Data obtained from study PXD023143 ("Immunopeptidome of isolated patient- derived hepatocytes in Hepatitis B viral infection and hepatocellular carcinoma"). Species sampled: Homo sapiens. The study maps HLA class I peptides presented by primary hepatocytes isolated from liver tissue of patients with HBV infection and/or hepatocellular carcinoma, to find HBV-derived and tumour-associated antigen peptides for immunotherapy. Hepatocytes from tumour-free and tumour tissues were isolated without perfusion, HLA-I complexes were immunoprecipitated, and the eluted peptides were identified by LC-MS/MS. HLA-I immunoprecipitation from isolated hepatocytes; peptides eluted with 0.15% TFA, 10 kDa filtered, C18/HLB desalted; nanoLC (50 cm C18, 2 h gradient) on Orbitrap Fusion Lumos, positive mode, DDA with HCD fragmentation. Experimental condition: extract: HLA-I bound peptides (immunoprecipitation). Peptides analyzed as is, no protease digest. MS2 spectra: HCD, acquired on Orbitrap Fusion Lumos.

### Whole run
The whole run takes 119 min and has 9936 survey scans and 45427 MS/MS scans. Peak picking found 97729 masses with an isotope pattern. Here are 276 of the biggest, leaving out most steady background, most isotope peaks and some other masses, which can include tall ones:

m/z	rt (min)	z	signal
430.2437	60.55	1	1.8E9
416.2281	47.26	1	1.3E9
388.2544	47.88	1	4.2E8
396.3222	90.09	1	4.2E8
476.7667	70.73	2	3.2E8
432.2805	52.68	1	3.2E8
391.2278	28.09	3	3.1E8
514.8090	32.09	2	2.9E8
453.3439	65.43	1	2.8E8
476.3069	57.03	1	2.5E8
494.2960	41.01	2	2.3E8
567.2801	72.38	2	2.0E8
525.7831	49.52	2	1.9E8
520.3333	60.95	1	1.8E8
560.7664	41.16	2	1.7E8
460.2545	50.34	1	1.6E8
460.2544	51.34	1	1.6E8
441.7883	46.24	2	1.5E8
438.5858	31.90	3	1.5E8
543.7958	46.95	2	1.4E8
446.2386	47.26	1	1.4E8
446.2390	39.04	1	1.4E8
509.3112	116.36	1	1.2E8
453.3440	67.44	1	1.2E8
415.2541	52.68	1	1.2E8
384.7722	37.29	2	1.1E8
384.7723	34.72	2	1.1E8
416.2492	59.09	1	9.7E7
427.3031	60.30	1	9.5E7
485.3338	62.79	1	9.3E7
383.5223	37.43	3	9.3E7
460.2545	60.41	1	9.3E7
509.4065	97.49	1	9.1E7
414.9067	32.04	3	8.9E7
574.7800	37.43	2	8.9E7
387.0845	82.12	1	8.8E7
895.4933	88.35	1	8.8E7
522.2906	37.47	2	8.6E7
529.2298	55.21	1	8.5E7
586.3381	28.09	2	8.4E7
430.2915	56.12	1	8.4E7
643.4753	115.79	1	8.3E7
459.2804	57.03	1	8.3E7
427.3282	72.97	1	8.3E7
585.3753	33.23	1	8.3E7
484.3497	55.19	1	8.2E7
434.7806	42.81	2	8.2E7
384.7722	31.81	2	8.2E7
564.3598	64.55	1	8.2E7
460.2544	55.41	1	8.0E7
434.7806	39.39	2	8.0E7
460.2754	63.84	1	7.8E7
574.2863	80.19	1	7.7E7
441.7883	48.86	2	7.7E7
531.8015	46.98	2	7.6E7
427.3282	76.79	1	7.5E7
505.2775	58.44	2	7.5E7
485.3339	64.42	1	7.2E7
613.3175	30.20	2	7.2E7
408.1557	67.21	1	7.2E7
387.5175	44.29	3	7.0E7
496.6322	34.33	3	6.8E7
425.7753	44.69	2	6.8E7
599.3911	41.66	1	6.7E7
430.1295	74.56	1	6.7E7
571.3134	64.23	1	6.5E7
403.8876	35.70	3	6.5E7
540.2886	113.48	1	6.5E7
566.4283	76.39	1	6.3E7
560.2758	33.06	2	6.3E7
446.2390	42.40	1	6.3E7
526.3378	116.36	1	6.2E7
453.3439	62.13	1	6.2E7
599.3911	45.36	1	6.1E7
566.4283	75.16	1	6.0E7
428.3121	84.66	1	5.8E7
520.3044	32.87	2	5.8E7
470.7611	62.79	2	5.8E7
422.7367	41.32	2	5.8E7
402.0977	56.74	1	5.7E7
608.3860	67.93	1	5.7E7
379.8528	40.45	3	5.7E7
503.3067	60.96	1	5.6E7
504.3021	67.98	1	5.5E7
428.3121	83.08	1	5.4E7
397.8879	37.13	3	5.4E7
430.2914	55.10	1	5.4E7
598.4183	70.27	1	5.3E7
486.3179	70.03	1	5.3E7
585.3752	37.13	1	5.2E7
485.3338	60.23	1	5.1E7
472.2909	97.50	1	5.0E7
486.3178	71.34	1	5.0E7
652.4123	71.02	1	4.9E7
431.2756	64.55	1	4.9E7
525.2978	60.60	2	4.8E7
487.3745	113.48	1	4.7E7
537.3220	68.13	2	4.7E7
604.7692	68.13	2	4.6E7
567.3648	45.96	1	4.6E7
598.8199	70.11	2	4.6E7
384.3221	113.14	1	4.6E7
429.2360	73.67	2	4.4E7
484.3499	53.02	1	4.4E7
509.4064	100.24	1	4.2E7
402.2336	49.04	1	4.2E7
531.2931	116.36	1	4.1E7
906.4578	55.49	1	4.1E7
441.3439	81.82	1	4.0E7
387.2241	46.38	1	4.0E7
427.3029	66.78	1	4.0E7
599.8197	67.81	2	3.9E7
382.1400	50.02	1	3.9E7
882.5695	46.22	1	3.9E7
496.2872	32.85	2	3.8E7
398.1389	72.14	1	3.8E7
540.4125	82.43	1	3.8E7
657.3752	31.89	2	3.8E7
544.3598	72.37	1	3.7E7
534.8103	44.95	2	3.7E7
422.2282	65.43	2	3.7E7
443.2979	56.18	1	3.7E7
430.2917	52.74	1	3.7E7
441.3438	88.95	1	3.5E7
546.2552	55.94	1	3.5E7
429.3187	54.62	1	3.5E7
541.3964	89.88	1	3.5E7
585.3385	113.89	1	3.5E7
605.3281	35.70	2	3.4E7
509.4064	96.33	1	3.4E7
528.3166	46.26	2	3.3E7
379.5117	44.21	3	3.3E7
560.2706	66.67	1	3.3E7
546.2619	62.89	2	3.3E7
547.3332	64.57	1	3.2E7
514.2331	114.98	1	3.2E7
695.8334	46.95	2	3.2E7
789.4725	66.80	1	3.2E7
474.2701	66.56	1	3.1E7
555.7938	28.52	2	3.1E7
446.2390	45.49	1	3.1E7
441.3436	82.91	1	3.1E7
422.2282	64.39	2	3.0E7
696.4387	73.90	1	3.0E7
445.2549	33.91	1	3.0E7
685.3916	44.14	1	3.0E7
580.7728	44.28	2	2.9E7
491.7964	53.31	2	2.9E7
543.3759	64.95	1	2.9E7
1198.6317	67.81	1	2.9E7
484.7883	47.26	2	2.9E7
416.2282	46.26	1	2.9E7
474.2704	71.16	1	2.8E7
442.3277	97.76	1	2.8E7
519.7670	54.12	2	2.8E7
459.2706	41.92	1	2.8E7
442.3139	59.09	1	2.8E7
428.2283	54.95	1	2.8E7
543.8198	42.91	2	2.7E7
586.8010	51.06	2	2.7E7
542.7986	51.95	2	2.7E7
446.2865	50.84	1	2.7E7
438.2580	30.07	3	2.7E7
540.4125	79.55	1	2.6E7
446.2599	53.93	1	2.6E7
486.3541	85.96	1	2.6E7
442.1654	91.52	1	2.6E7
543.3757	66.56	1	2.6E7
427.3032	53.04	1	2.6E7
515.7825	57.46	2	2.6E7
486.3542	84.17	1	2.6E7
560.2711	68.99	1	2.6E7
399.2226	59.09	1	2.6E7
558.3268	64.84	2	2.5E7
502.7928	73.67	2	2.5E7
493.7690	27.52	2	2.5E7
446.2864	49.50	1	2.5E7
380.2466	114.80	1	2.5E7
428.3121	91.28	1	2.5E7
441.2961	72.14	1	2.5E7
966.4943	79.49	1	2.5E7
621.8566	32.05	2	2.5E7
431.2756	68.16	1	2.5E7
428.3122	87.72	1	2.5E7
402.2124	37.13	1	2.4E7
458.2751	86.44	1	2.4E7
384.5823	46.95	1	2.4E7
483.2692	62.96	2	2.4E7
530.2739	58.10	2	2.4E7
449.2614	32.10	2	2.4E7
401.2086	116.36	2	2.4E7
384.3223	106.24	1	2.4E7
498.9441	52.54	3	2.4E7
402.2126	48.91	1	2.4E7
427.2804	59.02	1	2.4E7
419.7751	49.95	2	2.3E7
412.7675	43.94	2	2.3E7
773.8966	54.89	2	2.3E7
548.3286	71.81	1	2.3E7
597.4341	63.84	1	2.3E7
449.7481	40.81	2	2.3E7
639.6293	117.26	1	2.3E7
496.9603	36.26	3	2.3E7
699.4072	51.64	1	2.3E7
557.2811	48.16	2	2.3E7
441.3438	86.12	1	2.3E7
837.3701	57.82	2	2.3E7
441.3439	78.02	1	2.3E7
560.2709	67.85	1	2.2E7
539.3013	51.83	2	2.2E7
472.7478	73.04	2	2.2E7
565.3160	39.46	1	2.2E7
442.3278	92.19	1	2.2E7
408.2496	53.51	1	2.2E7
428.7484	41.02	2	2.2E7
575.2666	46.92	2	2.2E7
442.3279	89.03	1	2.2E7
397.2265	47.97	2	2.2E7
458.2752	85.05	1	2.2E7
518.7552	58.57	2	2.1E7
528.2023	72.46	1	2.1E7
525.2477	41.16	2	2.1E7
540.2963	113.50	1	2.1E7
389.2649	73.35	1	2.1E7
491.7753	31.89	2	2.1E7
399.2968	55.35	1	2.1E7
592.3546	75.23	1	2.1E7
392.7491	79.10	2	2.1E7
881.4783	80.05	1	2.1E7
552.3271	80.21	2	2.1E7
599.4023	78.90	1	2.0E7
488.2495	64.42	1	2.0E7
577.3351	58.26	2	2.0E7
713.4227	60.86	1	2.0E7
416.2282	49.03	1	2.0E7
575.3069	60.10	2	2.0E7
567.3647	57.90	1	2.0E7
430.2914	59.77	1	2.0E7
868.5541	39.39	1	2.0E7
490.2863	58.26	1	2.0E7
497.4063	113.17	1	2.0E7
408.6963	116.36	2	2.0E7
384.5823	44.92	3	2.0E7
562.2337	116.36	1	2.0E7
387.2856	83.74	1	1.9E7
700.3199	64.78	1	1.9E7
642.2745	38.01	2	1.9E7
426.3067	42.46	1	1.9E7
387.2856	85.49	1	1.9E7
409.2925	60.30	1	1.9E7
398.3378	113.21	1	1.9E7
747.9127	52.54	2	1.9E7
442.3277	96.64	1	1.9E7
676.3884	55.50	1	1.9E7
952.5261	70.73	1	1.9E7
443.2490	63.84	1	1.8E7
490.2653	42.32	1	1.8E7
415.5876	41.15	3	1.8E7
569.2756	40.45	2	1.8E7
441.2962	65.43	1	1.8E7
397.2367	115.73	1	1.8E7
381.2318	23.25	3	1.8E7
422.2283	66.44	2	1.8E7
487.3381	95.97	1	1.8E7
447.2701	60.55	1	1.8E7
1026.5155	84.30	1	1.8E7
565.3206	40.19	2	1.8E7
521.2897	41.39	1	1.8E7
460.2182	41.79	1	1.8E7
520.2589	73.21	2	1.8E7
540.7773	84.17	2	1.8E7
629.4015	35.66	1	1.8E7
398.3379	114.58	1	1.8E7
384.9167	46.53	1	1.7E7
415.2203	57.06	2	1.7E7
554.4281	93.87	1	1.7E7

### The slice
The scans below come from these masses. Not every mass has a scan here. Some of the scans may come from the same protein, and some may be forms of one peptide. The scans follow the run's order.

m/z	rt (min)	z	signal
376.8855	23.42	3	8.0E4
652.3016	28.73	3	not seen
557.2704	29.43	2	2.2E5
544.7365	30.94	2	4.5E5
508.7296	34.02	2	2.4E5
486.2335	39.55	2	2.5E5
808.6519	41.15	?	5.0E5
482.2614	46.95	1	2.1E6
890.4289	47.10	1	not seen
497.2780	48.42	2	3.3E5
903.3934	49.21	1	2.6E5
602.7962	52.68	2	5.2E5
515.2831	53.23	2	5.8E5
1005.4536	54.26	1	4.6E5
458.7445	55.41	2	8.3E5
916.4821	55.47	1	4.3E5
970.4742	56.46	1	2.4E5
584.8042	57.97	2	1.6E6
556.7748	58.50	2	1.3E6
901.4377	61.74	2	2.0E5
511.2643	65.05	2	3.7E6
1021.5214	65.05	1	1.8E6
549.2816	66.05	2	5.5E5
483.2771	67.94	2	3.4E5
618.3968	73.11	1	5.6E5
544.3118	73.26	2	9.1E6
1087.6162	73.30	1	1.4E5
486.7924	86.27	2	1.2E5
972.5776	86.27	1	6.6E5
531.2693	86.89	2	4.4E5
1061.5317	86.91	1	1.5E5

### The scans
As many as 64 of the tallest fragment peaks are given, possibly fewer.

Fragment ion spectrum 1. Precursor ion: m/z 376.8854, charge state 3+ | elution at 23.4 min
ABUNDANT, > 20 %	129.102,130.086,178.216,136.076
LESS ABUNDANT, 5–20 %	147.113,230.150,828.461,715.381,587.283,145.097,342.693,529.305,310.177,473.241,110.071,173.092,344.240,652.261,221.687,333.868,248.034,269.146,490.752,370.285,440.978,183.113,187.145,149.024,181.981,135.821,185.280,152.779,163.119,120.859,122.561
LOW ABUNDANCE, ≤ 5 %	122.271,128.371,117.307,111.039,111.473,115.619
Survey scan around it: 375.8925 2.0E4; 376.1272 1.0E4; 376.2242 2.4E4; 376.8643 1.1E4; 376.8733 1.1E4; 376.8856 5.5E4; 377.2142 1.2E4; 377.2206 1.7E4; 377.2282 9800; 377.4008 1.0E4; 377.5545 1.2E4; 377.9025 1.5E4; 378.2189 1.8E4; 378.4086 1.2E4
Fragment annotation: {"129.10": "y1-H2O", "130.09": "y1-NH3", "136.08": "immonium Y", "145.10": "a2", "147.11": "y1", "173.09": "b2", "310.18": "y2", "473.24": "y3", "529.31": "y8 2+", "587.28": "y4", "715.38": "y5", "828.46": "y6"}
Best hit: ATKIKNYYK
Reliability: 99%
Alternatives: none close

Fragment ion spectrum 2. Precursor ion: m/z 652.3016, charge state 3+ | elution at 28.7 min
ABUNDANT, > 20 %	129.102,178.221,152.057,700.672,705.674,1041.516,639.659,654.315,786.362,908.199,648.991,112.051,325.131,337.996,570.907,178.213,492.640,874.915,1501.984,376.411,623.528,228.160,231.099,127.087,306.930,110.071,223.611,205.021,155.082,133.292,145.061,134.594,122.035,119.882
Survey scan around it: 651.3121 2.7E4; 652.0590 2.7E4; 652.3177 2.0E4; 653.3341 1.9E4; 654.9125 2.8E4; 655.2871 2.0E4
Fragment annotation: -
Best hit: not identified

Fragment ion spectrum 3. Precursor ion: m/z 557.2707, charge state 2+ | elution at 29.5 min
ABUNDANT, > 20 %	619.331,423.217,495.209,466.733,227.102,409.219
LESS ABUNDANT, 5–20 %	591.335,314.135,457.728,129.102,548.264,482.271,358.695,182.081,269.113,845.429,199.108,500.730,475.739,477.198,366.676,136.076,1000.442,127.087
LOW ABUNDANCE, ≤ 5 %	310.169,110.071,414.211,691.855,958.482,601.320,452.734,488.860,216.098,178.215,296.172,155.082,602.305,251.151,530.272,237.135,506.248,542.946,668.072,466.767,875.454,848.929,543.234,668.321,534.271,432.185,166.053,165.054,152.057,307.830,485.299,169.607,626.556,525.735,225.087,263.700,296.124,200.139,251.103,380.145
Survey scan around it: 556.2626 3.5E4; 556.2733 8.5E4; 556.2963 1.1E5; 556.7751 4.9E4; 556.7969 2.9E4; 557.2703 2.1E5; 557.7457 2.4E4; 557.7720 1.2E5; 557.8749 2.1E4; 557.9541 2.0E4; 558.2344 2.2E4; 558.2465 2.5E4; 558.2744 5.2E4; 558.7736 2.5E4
Fragment annotation: {"110.07": "immonium H", "136.08": "immonium Y", "182.08": "y1", "199.11": "internal PE-CO", "227.10": "internal PE", "251.10": "y2-H2O", "269.11": "y2", "296.12": "internal PES-H2O", "310.17": "b5 2+", "314.14": "internal PES", "358.70": "b6 2+", "380.15": "y3-H2O", "414.21": "b7-H2O 2+", "423.22": "b7 2+", "457.73": "b8-H2O 2+", "466.73": "b8 2+", "477.20": "y4-H2O", "482.27": "b4", "495.21": "y4", "500.73": "y8 2+", "506.25": "internal PRDH", "548.26": "precursor-H2O 2+", "591.34": "a5", "601.32": "b5-H2O", "602.31": "b5-NH3", "619.33": "b5", "845.43": "b7", "1000.44": "y8"}
Best hit: LPRDHPESY
Reliability: 99%
Alternatives: none close

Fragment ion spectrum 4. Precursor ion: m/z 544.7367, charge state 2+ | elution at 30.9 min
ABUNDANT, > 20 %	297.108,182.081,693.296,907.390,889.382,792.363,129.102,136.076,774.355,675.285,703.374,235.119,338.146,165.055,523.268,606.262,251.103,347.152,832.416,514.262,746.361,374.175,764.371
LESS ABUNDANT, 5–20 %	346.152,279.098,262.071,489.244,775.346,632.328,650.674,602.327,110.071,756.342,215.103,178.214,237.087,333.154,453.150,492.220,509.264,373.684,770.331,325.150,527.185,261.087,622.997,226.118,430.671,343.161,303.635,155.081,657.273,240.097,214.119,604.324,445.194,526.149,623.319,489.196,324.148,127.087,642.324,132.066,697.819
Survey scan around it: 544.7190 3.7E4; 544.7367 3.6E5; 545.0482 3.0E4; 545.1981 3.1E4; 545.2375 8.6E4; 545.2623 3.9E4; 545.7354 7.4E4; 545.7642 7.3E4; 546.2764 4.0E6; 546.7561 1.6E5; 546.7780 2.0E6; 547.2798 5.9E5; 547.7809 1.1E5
Fragment annotation: {"110.07": "immonium H", "136.08": "immonium Y", "182.08": "y1", "215.10": "internal VD", "235.12": "b2", "279.10": "y2-H2O", "297.11": "y2", "303.64": "b5 2+", "338.15": "b6-H2O 2+", "346.15": "b3-H2O", "347.15": "b6 2+", "445.19": "b8-H2O 2+", "492.22": "b4", "606.26": "b5", "675.29": "b6-H2O", "693.30": "b6", "764.37": "a7", "774.36": "b7-H2O", "792.36": "b7", "889.38": "b8-H2O", "907.39": "b8"}
Best hit: HPEQNSVDY
Reliability: 99%
Alternatives: none close

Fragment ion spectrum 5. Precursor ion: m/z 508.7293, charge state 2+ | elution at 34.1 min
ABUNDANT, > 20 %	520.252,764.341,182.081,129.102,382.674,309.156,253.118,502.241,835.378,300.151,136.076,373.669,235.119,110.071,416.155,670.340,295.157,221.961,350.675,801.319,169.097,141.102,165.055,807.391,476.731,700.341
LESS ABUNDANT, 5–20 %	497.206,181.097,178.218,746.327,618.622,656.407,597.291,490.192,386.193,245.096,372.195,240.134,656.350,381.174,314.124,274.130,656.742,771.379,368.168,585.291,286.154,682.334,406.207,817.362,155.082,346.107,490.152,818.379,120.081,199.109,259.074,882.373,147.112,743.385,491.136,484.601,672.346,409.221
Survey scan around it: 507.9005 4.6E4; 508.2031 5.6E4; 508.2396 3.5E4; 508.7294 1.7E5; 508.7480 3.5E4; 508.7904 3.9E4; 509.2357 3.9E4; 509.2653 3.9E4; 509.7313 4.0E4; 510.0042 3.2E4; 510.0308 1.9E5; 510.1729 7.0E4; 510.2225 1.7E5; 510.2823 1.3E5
Fragment annotation: {"110.07": "immonium H", "136.08": "immonium Y", "181.10": "internal PT-H2O", "182.08": "y1", "199.11": "internal PT", "235.12": "b2", "245.10": "internal PM(ox)", "253.12": "y2", "300.15": "b6-H2O 2+", "309.16": "b6 2+", "373.67": "b7-H2O 2+", "382.67": "b7 2+", "476.73": "precursor-CH4SO 2+", "497.21": "y4", "502.24": "b5-H2O", "520.25": "b5", "700.34": "b7-CH4SO", "746.33": "b7-H2O", "764.34": "b7", "771.38": "b8-CH4SO", "817.36": "b8-H2O", "835.38": "b8"}
Best hit: HPTPSPM(ox)AY
Reliability: 99%
Alternatives: none close

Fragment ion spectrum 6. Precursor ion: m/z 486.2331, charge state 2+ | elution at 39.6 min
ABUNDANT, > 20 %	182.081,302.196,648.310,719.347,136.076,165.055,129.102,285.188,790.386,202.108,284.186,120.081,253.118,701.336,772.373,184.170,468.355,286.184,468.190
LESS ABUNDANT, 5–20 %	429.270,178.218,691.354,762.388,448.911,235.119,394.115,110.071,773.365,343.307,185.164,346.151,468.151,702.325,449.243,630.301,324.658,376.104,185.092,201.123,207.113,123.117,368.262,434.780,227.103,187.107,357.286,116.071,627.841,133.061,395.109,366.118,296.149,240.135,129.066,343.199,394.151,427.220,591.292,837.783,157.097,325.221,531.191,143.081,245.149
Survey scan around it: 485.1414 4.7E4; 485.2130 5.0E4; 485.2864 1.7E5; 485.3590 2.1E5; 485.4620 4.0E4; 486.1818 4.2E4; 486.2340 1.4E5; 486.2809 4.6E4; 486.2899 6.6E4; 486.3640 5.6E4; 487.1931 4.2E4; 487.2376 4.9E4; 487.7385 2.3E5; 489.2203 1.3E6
Fragment annotation: {"110.07": "immonium H", "136.08": "immonium Y", "182.08": "y1", "235.12": "b2", "253.12": "y2", "296.15": "b5 2+", "324.66": "b6 2+", "346.15": "b3-H2O", "591.29": "b5", "630.30": "b6-H2O", "648.31": "b6", "691.35": "a7", "701.34": "b7-H2O", "702.33": "b7-NH3", "719.35": "b7", "762.39": "a8", "772.37": "b8-H2O", "773.37": "b8-NH3", "790.39": "b8"}
Best hit: HPELNGAAY
Reliability: 98%
Alternatives: none close

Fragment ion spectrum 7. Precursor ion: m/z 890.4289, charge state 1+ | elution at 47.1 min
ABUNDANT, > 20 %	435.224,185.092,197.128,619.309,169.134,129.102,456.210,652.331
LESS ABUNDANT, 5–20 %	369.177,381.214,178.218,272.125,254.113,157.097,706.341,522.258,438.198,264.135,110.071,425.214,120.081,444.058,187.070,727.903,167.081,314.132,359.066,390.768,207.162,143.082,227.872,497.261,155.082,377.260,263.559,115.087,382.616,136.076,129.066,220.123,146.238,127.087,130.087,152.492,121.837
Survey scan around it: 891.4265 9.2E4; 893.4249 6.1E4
Fragment annotation: {"136.08": "immonium Y", "157.10": "a2", "169.13": "internal PV-CO", "185.09": "b2", "197.13": "internal PV", "272.13": "b3", "369.18": "b4", "381.21": "internal PSPV", "435.22": "y4", "438.20": "b5-H2O", "456.21": "b5", "522.26": "y5", "619.31": "y6", "652.33": "b7", "706.34": "y7"}
Best hit: SPSPSPVGY
Reliability: 99%
Alternatives: none close

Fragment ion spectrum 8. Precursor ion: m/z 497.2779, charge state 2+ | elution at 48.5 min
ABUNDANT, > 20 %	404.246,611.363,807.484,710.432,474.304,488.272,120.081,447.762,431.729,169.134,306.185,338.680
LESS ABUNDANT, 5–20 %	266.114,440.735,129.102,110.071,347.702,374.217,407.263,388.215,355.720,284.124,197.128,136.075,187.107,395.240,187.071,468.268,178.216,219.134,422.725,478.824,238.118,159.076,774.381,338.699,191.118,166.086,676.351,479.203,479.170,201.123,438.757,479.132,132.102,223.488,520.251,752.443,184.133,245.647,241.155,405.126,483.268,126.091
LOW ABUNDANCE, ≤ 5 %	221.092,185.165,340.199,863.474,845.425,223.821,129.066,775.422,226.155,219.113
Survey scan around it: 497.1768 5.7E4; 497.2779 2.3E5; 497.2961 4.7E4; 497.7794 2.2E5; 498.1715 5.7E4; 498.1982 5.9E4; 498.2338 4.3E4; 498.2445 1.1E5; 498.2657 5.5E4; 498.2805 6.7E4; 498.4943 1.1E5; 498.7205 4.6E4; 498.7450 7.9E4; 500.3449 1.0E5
Fragment annotation: {"110.07": "immonium H", "132.10": "y1", "159.08": "a2", "169.13": "internal PV-CO", "187.07": "b2", "187.11": "internal VS", "197.13": "internal PV", "201.12": "y2-H2O", "219.13": "y2", "266.11": "b3-H2O", "284.12": "b3", "306.19": "y5 2+", "338.68": "b6 2+", "355.72": "y6 2+", "388.22": "b7 2+", "395.24": "y7-H2O 2+", "404.25": "y7 2+", "422.73": "b8-H2O 2+", "431.73": "b8 2+", "438.76": "y8-H2O 2+", "447.76": "y8 2+", "474.30": "y4", "488.27": "precursor-H2O 2+", "520.25": "b5", "611.36": "y5", "676.35": "b6", "710.43": "y6", "775.42": "b7", "807.48": "y7", "845.43": "b8-NH3"}
Best hit: (ac)-GSPVHRVSL
Reliability: 99%
Alternatives: none close

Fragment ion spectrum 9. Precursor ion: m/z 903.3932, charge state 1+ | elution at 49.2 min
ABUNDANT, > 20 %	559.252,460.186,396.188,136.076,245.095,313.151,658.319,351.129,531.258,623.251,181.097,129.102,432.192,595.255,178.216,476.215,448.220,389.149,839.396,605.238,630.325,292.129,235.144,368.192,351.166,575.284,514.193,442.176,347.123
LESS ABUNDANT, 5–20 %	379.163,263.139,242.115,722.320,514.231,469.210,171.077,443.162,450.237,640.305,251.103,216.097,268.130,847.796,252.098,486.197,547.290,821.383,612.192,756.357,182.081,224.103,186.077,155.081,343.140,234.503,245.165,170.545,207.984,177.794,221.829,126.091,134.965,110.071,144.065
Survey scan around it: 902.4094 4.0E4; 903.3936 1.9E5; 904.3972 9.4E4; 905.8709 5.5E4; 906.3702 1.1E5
Fragment annotation: {"136.08": "immonium Y", "181.10": "b2-CH4SO", "182.08": "y1", "216.10": "internal SGA", "224.10": "internal PSG-H2O", "242.12": "internal PSG", "245.10": "b2", "263.14": "y2-H2O", "268.13": "b3-CH4SO", "292.13": "internal GAY", "313.15": "internal PSGA", "379.16": "internal SGAY", "389.15": "b4", "396.19": "b5-CH4SO", "432.19": "a5", "442.18": "b5-H2O", "460.19": "b5", "476.22": "internal PSGAY", "559.25": "b6-CH4SO", "575.28": "internal PSGAYV", "595.26": "a6", "605.24": "b6-H2O", "623.25": "b6", "658.32": "b7-CH4SO", "722.32": "b7", "756.36": "y7", "839.40": "precursor-CH4SO"}
Best hit: M(ox)PSGAYVY
Reliability: 99%
Alternatives: none close

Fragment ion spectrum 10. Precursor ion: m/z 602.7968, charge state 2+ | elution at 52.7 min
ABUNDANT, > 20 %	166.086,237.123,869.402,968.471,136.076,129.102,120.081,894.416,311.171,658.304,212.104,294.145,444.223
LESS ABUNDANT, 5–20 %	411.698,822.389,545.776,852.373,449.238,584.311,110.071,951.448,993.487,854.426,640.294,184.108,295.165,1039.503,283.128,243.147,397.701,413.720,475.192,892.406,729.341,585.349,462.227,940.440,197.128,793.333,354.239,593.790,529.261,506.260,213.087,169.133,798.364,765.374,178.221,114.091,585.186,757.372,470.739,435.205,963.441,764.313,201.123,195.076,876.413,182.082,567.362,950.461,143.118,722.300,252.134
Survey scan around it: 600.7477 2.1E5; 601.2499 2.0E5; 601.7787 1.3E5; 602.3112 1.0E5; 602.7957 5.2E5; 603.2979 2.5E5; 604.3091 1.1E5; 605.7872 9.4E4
Fragment annotation: {"120.08": "immonium F", "166.09": "y1", "169.13": "internal PV-CO", "184.11": "a2", "195.08": "b2-NH3", "197.13": "internal PV", "212.10": "b2", "237.12": "y2", "294.15": "b3-NH3", "311.17": "b3", "435.21": "b8 2+", "545.78": "y10 2+", "593.79": "precursor-H2O 2+", "765.37": "y7", "798.36": "b7", "852.37": "b8-NH3", "869.40": "b8", "876.41": "y8-H2O", "894.42": "y8", "950.46": "b9-H2O", "951.45": "b9-NH3", "968.47": "b9", "993.49": "y9", "1039.50": "b10"}
Best hit: NPVEDKDAVAF
Reliability: 99%
Alternatives: none close

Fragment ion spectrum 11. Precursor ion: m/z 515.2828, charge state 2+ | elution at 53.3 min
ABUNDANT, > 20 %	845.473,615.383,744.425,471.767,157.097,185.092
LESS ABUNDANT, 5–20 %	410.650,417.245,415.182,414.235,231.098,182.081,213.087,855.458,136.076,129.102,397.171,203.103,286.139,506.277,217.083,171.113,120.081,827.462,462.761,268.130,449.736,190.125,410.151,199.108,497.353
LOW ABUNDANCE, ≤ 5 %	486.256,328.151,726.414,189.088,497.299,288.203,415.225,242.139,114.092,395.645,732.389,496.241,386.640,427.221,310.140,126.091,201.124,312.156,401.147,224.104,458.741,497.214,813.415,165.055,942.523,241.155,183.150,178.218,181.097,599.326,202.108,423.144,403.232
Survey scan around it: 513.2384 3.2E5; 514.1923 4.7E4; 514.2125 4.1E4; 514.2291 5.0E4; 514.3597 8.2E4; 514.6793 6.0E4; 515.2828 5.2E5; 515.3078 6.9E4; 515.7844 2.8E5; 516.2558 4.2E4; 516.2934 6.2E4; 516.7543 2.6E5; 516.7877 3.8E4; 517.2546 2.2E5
Fragment annotation: {"114.09": "y1-H2O", "157.10": "a2", "171.11": "internal PT-CO", "181.10": "internal PT-H2O", "185.09": "b2", "199.11": "internal PT", "203.10": "internal TE-CO", "213.09": "internal TE-H2O", "231.10": "internal TE", "268.13": "b3-H2O", "286.14": "b3", "288.20": "y2", "310.14": "internal PTE-H2O", "328.15": "internal PTE", "397.17": "b4-H2O", "414.24": "y7-H2O 2+", "415.18": "b4", "417.25": "y3", "427.22": "internal PTEV", "449.74": "b8 2+", "462.76": "y8-H2O 2+", "471.77": "y8 2+", "496.24": "b5-H2O", "506.28": "precursor-H2O 2+", "615.38": "y5", "726.41": "y6-H2O", "744.43": "y6", "827.46": "y7-H2O", "845.47": "y7", "942.52": "y8"}
Best hit: SPTEVVERL
Reliability: 99%
Alternatives: none close

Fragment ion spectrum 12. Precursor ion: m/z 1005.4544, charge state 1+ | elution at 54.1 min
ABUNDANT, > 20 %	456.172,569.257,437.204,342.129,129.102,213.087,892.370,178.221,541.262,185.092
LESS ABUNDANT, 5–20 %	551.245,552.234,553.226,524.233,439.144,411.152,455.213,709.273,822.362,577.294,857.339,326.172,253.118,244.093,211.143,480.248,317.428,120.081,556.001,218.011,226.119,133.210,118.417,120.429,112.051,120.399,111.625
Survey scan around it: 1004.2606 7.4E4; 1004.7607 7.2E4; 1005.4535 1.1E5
Fragment annotation: {"120.08": "immonium F", "211.14": "b2", "253.12": "y2", "326.17": "b3", "342.13": "internal PDE", "437.20": "y4", "455.21": "b4", "456.17": "internal PDEN", "541.26": "a5", "551.25": "y5", "552.23": "b5-NH3", "553.23": "internal PDENP", "569.26": "b5", "822.36": "b8-H2O", "892.37": "y8"}
Best hit: IPDENPSSF
Reliability: 99%
Alternatives: none close

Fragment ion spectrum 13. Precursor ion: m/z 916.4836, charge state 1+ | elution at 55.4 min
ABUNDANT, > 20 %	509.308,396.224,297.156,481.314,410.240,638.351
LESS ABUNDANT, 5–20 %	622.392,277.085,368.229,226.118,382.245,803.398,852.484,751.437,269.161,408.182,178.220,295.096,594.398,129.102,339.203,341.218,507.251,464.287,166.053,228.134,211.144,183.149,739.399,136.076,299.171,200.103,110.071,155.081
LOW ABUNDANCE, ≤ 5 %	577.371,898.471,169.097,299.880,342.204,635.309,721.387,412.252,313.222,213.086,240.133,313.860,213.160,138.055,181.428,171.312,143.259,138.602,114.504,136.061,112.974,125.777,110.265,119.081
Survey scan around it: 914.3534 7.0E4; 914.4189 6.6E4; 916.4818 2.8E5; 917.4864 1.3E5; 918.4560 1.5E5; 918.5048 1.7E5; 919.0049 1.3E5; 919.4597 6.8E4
Fragment annotation: {"166.05": "y1", "183.15": "a2", "200.10": "internal AGA", "211.14": "b2", "226.12": "internal PAG", "228.13": "internal GAV", "277.09": "y2-H2O", "295.10": "y2", "297.16": "internal PAGA", "299.17": "internal AGAV", "339.20": "b4", "341.22": "internal GAVL", "342.20": "internal VLE", "382.25": "a5", "396.22": "internal PAGAV", "408.18": "y3", "410.24": "b5", "481.31": "a6", "507.25": "y4", "509.31": "b6", "594.40": "a7", "622.39": "b7", "635.31": "y6", "739.40": "y8-CH4SO", "751.44": "b8", "803.40": "y8", "852.48": "precursor-CH4SO", "898.47": "precursor-H2O"}
Best hit: IPAGAVLEM(ox)
Reliability: 99%
Alternatives: none close

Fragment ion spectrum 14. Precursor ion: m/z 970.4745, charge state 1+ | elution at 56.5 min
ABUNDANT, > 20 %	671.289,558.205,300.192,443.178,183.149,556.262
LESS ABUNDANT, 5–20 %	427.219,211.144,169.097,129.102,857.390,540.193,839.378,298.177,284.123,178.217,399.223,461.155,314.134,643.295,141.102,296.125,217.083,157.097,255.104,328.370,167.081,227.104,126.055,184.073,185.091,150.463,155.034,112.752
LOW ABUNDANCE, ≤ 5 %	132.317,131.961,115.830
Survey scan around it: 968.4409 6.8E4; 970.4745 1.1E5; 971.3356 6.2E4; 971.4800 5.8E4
Fragment annotation: {"141.10": "internal PA-CO", "157.10": "internal PS-CO", "167.08": "internal PS-H2O", "169.10": "internal PA", "183.15": "a2", "185.09": "internal PS", "211.14": "b2", "217.08": "internal SE", "284.12": "internal DPA", "296.13": "internal PSE-H2O", "298.18": "b3", "300.19": "y3", "314.13": "internal PSE", "399.22": "a4", "427.22": "b4", "443.18": "internal PSEE", "461.16": "internal SEED", "556.26": "b5", "558.21": "internal PSEED", "643.30": "a6", "671.29": "b6", "839.38": "b8", "857.39": "y8"}
Best hit: LPSEEDPAL
Reliability: 99%
Alternatives: none close

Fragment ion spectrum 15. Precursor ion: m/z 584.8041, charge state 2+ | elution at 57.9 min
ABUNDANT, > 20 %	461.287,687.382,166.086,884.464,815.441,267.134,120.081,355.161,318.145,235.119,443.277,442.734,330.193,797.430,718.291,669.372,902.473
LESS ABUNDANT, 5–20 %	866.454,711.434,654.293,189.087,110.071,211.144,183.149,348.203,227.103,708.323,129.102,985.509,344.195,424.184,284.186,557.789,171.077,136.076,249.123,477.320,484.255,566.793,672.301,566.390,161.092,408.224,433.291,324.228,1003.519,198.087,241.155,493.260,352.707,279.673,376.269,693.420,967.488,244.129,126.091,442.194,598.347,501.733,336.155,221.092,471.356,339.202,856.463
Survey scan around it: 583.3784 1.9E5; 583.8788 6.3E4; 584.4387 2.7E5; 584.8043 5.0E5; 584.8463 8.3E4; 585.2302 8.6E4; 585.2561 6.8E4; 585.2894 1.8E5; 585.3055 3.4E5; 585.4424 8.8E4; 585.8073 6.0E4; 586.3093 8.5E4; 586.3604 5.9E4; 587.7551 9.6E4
Fragment annotation: {"110.07": "immonium H", "120.08": "immonium F", "161.09": "internal ST-CO", "166.09": "y1", "171.08": "internal ST-H2O", "183.15": "internal PI-CO", "189.09": "internal ST", "211.14": "internal PI", "227.10": "internal PE", "235.12": "b2", "249.12": "y2-H2O", "267.13": "y2", "279.67": "b5 2+", "324.23": "internal PII", "330.19": "b3-H2O", "336.16": "y3-H2O", "344.20": "b6 2+", "348.20": "b3", "355.16": "internal PEQ", "408.22": "b7 2+", "433.29": "a4", "442.19": "internal PEQS", "442.73": "b8-H2O 2+", "443.28": "b4-H2O", "461.29": "b4", "493.26": "b9-H2O 2+", "669.37": "b6-H2O", "687.38": "b6", "708.32": "y6", "797.43": "b7-H2O", "815.44": "b7", "884.46": "b8-H2O", "902.47": "b8", "985.51": "b9-H2O", "1003.52": "b9"}
Best hit: HPIIPEQSTF
Reliability: 99%
Alternatives: none close

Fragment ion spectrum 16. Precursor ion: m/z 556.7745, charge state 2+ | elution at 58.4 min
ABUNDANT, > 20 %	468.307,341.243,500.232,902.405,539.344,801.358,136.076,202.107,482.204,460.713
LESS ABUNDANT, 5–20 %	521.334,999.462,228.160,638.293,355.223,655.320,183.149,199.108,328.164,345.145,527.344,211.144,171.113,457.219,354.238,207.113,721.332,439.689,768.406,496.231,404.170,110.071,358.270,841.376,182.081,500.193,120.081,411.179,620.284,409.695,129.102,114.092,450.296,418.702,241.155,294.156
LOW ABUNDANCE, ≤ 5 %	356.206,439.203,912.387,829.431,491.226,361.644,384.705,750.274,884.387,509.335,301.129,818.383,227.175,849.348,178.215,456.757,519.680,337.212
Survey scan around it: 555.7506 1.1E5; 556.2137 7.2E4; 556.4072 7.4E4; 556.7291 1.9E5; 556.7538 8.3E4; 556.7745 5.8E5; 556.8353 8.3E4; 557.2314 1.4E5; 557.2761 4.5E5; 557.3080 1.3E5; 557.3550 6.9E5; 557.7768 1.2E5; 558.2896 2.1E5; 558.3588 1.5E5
Fragment annotation: {"110.07": "immonium H", "136.08": "immonium Y", "182.08": "y1", "183.15": "a2", "211.14": "b2", "294.16": "internal GVH", "345.15": "y2", "384.71": "b7 2+", "457.22": "internal YGVH", "482.20": "y3", "491.23": "y8-H2O 2+", "500.23": "y8 2+", "638.29": "y5", "655.32": "internal PTYGVH", "768.41": "b7", "801.36": "y6", "884.39": "y7-H2O", "902.41": "y7", "999.46": "y8"}
Best hit: LPTYGVHYY
Reliability: 99%
Alternatives: none close

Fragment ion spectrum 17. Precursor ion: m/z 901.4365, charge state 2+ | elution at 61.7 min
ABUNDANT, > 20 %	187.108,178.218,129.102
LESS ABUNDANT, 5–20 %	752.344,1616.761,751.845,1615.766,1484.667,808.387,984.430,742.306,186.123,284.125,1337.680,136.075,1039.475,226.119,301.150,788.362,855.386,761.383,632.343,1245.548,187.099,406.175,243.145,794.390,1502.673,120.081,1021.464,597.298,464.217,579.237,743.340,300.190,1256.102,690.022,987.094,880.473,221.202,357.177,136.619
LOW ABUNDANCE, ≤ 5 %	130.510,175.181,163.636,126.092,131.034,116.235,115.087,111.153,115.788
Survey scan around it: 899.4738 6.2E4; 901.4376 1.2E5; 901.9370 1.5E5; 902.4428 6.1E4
Fragment annotation: {"120.08": "immonium F", "136.08": "immonium Y", "186.12": "internal GK", "187.11": "y2", "243.15": "internal NK", "300.19": "y3", "301.15": "internal DGK", "464.22": "b4", "579.24": "b5", "742.31": "b6", "743.34": "b12-NH3 2+", "751.85": "b12 2+", "752.34": "b12 2+ 13C", "808.39": "b13 2+", "855.39": "b7", "984.43": "b8", "1245.55": "b10", "1484.67": "b12-H2O", "1502.67": "b12", "1615.77": "b13", "1616.76": "b13 13C"}
Best hit: YDGKDYIEFNKEIPA
Reliability: 99%
Alternatives: none close

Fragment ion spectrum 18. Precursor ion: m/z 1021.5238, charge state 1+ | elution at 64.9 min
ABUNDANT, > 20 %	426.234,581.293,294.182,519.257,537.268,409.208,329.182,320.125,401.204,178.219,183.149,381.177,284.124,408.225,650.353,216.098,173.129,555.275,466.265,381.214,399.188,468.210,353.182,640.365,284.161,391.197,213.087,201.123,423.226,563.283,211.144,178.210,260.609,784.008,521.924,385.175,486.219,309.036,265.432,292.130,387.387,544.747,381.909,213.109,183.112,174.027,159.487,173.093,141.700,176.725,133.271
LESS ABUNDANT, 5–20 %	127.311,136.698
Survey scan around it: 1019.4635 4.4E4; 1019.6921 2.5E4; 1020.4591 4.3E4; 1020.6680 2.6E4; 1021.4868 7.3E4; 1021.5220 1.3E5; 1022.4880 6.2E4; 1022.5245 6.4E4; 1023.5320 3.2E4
Fragment annotation: {"284.16": "b3", "294.18": "y2", "381.18": "b4-H2O", "399.19": "b4", "423.23": "y3", "468.21": "b5-H2O", "486.22": "b5", "581.29": "b6-H2O"}
Best hit: SPVDSLEFK
Reliability: 95%
Alternatives: none close

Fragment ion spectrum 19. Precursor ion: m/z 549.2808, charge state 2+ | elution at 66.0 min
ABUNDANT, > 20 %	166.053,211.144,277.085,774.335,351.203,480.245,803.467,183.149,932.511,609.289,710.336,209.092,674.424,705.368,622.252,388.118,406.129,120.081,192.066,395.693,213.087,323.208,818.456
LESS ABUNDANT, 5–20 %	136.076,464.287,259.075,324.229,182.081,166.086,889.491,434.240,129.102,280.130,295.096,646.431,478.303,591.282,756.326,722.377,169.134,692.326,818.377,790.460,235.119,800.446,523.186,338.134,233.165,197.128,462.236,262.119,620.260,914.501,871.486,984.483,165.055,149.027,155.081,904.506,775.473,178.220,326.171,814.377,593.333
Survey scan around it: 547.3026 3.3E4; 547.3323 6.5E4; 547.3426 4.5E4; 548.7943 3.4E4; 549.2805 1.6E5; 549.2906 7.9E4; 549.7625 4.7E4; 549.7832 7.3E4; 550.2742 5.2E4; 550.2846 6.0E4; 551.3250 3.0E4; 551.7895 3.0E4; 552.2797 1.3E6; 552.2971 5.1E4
Fragment annotation: {"155.08": "internal PG", "166.05": "y1", "169.13": "internal PV-CO", "183.15": "a2", "197.13": "internal PV", "211.14": "b2", "277.09": "y2-H2O", "295.10": "y2", "324.23": "b3", "326.17": "internal PVE", "351.20": "internal PGPV", "406.13": "y3-H2O", "478.30": "b5", "480.25": "internal PGPVE", "609.29": "internal PGPVEE", "620.26": "y5", "646.43": "a7", "674.42": "b7", "710.34": "y7-CH4SO", "756.33": "y7-H2O", "774.34": "y7", "775.47": "a8", "803.47": "b8", "914.50": "b9-H2O", "932.51": "b9"}
Best hit: LPIPGPVEEM(ox)
Reliability: 99%
Alternatives: none close

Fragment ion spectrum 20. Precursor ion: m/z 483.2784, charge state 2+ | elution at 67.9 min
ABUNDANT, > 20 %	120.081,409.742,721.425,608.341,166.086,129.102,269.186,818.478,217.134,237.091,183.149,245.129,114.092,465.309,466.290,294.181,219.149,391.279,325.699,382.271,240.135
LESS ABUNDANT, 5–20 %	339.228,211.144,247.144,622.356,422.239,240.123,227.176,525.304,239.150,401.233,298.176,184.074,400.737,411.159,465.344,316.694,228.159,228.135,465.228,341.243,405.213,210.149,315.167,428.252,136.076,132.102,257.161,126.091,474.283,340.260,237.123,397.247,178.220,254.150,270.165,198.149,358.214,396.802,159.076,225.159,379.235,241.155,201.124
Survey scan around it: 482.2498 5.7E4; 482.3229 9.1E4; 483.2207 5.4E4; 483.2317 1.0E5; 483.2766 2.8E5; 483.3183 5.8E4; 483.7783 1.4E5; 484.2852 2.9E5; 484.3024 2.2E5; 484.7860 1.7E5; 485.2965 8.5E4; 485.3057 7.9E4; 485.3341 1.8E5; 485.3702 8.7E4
Fragment annotation: {"120.08": "immonium F", "166.09": "y1", "183.15": "internal PL-CO", "201.12": "internal LS", "211.14": "internal PL", "217.13": "a2", "228.14": "internal VQ", "245.13": "b2", "257.16": "internal QK", "294.18": "y2", "298.18": "internal PLS", "315.17": "internal SVQ", "358.21": "b3", "397.25": "internal PLSV", "400.74": "b7 2+", "401.23": "y7-NH3 2+", "405.21": "y3-NH3", "409.74": "y7 2+", "422.24": "y3", "428.25": "internal LSVQ", "525.30": "internal PLSVQ", "608.34": "y5", "721.43": "y6", "818.48": "y7"}
Best hit: FPLSVQKF
Reliability: 99%
Alternatives: none close

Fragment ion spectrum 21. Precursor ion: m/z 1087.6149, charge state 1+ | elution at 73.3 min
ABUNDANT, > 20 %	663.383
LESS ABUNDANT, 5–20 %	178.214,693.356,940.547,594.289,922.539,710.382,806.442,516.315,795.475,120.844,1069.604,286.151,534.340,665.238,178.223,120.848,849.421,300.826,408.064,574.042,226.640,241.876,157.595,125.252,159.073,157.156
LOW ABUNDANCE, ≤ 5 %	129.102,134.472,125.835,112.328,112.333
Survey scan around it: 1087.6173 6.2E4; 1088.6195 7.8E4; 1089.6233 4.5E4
Fragment annotation: {"286.15": "internal ER", "534.34": "y4", "663.38": "y5", "693.36": "b6-NH3", "710.38": "b6", "806.44": "b7-NH3", "922.54": "b8", "1069.60": "precursor-H2O"}
Best hit: VPLDERIVF
Reliability: 99%
Alternatives: none close

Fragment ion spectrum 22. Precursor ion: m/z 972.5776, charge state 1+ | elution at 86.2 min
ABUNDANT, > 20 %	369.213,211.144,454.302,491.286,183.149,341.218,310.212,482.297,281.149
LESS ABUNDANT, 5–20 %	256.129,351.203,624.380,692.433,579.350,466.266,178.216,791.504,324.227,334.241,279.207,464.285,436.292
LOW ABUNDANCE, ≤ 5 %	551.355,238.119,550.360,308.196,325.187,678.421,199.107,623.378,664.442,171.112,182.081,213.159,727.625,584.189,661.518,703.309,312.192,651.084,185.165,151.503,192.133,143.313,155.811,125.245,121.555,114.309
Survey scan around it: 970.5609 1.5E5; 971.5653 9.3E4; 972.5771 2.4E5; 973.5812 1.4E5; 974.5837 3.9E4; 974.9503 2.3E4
Fragment annotation: {"171.11": "internal GI", "182.08": "y1", "183.15": "a2", "185.17": "internal IV-CO", "199.11": "internal PT", "211.14": "b2", "213.16": "internal IV", "238.12": "internal PTG-H2O", "256.13": "internal PTG", "281.15": "y2", "310.21": "internal PIV", "312.19": "b3", "324.23": "internal IPI", "341.22": "a4", "351.20": "b4-H2O", "369.21": "b4", "454.30": "a5", "464.29": "b5-H2O", "466.27": "internal PTGIP", "482.30": "b5", "491.29": "y4", "551.36": "a6", "579.35": "b6", "664.44": "a7", "692.43": "b7", "791.50": "b8"}
Best hit: LPTGIPIVY
Reliability: 99%
Alternatives: none close

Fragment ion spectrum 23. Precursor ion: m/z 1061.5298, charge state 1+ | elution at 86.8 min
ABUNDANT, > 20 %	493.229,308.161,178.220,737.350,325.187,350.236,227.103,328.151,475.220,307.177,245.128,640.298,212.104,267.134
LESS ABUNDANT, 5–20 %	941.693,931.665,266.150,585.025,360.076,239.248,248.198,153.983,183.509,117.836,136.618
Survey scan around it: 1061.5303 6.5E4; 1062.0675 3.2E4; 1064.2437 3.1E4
Fragment annotation: {"212.10": "b2", "267.13": "y2", "325.19": "b3", "328.15": "internal PET", "475.22": "y4-H2O", "493.23": "y4", "640.30": "y5", "737.35": "y6"}
Best hit: NPIPFPETF
Reliability: 99%
Alternatives: none close

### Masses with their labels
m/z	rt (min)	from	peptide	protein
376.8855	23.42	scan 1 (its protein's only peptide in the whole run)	ATKIKNYYK	TAF1L (or a close relative) (rests on one peptide)
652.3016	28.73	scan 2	unassigned	-
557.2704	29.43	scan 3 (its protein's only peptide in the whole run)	LPRDHPESY	GNPDA1 (rests on one peptide)
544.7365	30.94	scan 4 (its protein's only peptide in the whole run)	HPEQNSVDY	TFEC (rests on one peptide)
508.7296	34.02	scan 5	HPTPSPM(ox)AY	SUPT5H
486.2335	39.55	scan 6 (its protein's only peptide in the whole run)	HPELNGAAY	CTBP1 (rests on one peptide)
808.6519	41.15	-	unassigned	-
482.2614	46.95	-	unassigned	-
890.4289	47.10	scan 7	SPSPSPVGY	SUPT5H
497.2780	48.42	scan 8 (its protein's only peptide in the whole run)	(ac)-GSPVHRVSL	ACOX2 (rests on one peptide)
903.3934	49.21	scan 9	M(ox)PSGAYVY	WBP2
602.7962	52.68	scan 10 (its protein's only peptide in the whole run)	NPVEDKDAVAF	CEACAM1 (or a close relative) (rests on one peptide)
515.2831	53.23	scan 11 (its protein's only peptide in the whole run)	SPTEVVERL	PUM2 (rests on one peptide)
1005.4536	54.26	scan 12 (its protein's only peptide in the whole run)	IPDENPSSF	RNF125 (rests on one peptide)
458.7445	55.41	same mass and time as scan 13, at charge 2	IPAGAVLEM(ox)	TBXAS1
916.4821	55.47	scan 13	IPAGAVLEM(ox)	TBXAS1
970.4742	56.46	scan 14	LPSEEDPAL	FRMD4B
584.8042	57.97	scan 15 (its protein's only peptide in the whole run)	HPIIPEQSTF	SUGT1 (rests on one peptide)
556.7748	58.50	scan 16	LPTYGVHYY	FRMD4B (or a close relative)
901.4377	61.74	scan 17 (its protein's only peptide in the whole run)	YDGKDYIEFNKEIPA	AZGP1 (rests on one peptide)
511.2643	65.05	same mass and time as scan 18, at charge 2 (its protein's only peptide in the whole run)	SPVDSLEFK	CRX (rests on one peptide)
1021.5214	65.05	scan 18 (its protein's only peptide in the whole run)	SPVDSLEFK	CRX (rests on one peptide)
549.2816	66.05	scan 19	LPIPGPVEEM(ox)	STAT5A (or a close relative)
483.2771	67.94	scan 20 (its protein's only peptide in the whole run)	FPLSVQKF	DDX6 (rests on one peptide)
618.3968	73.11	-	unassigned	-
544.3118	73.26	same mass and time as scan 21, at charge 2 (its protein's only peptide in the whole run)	VPLDERIVF	NIBAN2 (rests on one peptide)
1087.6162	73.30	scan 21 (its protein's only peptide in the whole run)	VPLDERIVF	NIBAN2 (rests on one peptide)
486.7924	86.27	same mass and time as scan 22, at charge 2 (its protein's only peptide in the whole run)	LPTGIPIVY	PGAM2 (or a close relative) (rests on one peptide)
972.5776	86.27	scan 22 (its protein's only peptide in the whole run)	LPTGIPIVY	PGAM2 (or a close relative) (rests on one peptide)
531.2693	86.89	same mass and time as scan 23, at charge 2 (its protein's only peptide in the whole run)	NPIPFPETF	RTL8A (or a close relative) (rests on one peptide)
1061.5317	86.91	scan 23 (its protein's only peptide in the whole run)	NPIPFPETF	RTL8A (or a close relative) (rests on one peptide)

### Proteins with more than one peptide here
- Scans 5 and 7: 2 peptides of Transcription elongation factor SPT5 (SUPT5H, O00267). These scans cover residues 931-939 and 942-950 of its 1087 residues.
- Scans 14 and 16: 2 peptides of FERM domain-containing protein 4B (FRMD4B, Q9Y2L6). These scans cover residues 252-260 and 492-500 of its 1034 residues. 1 of the peptides could also come from a close relative.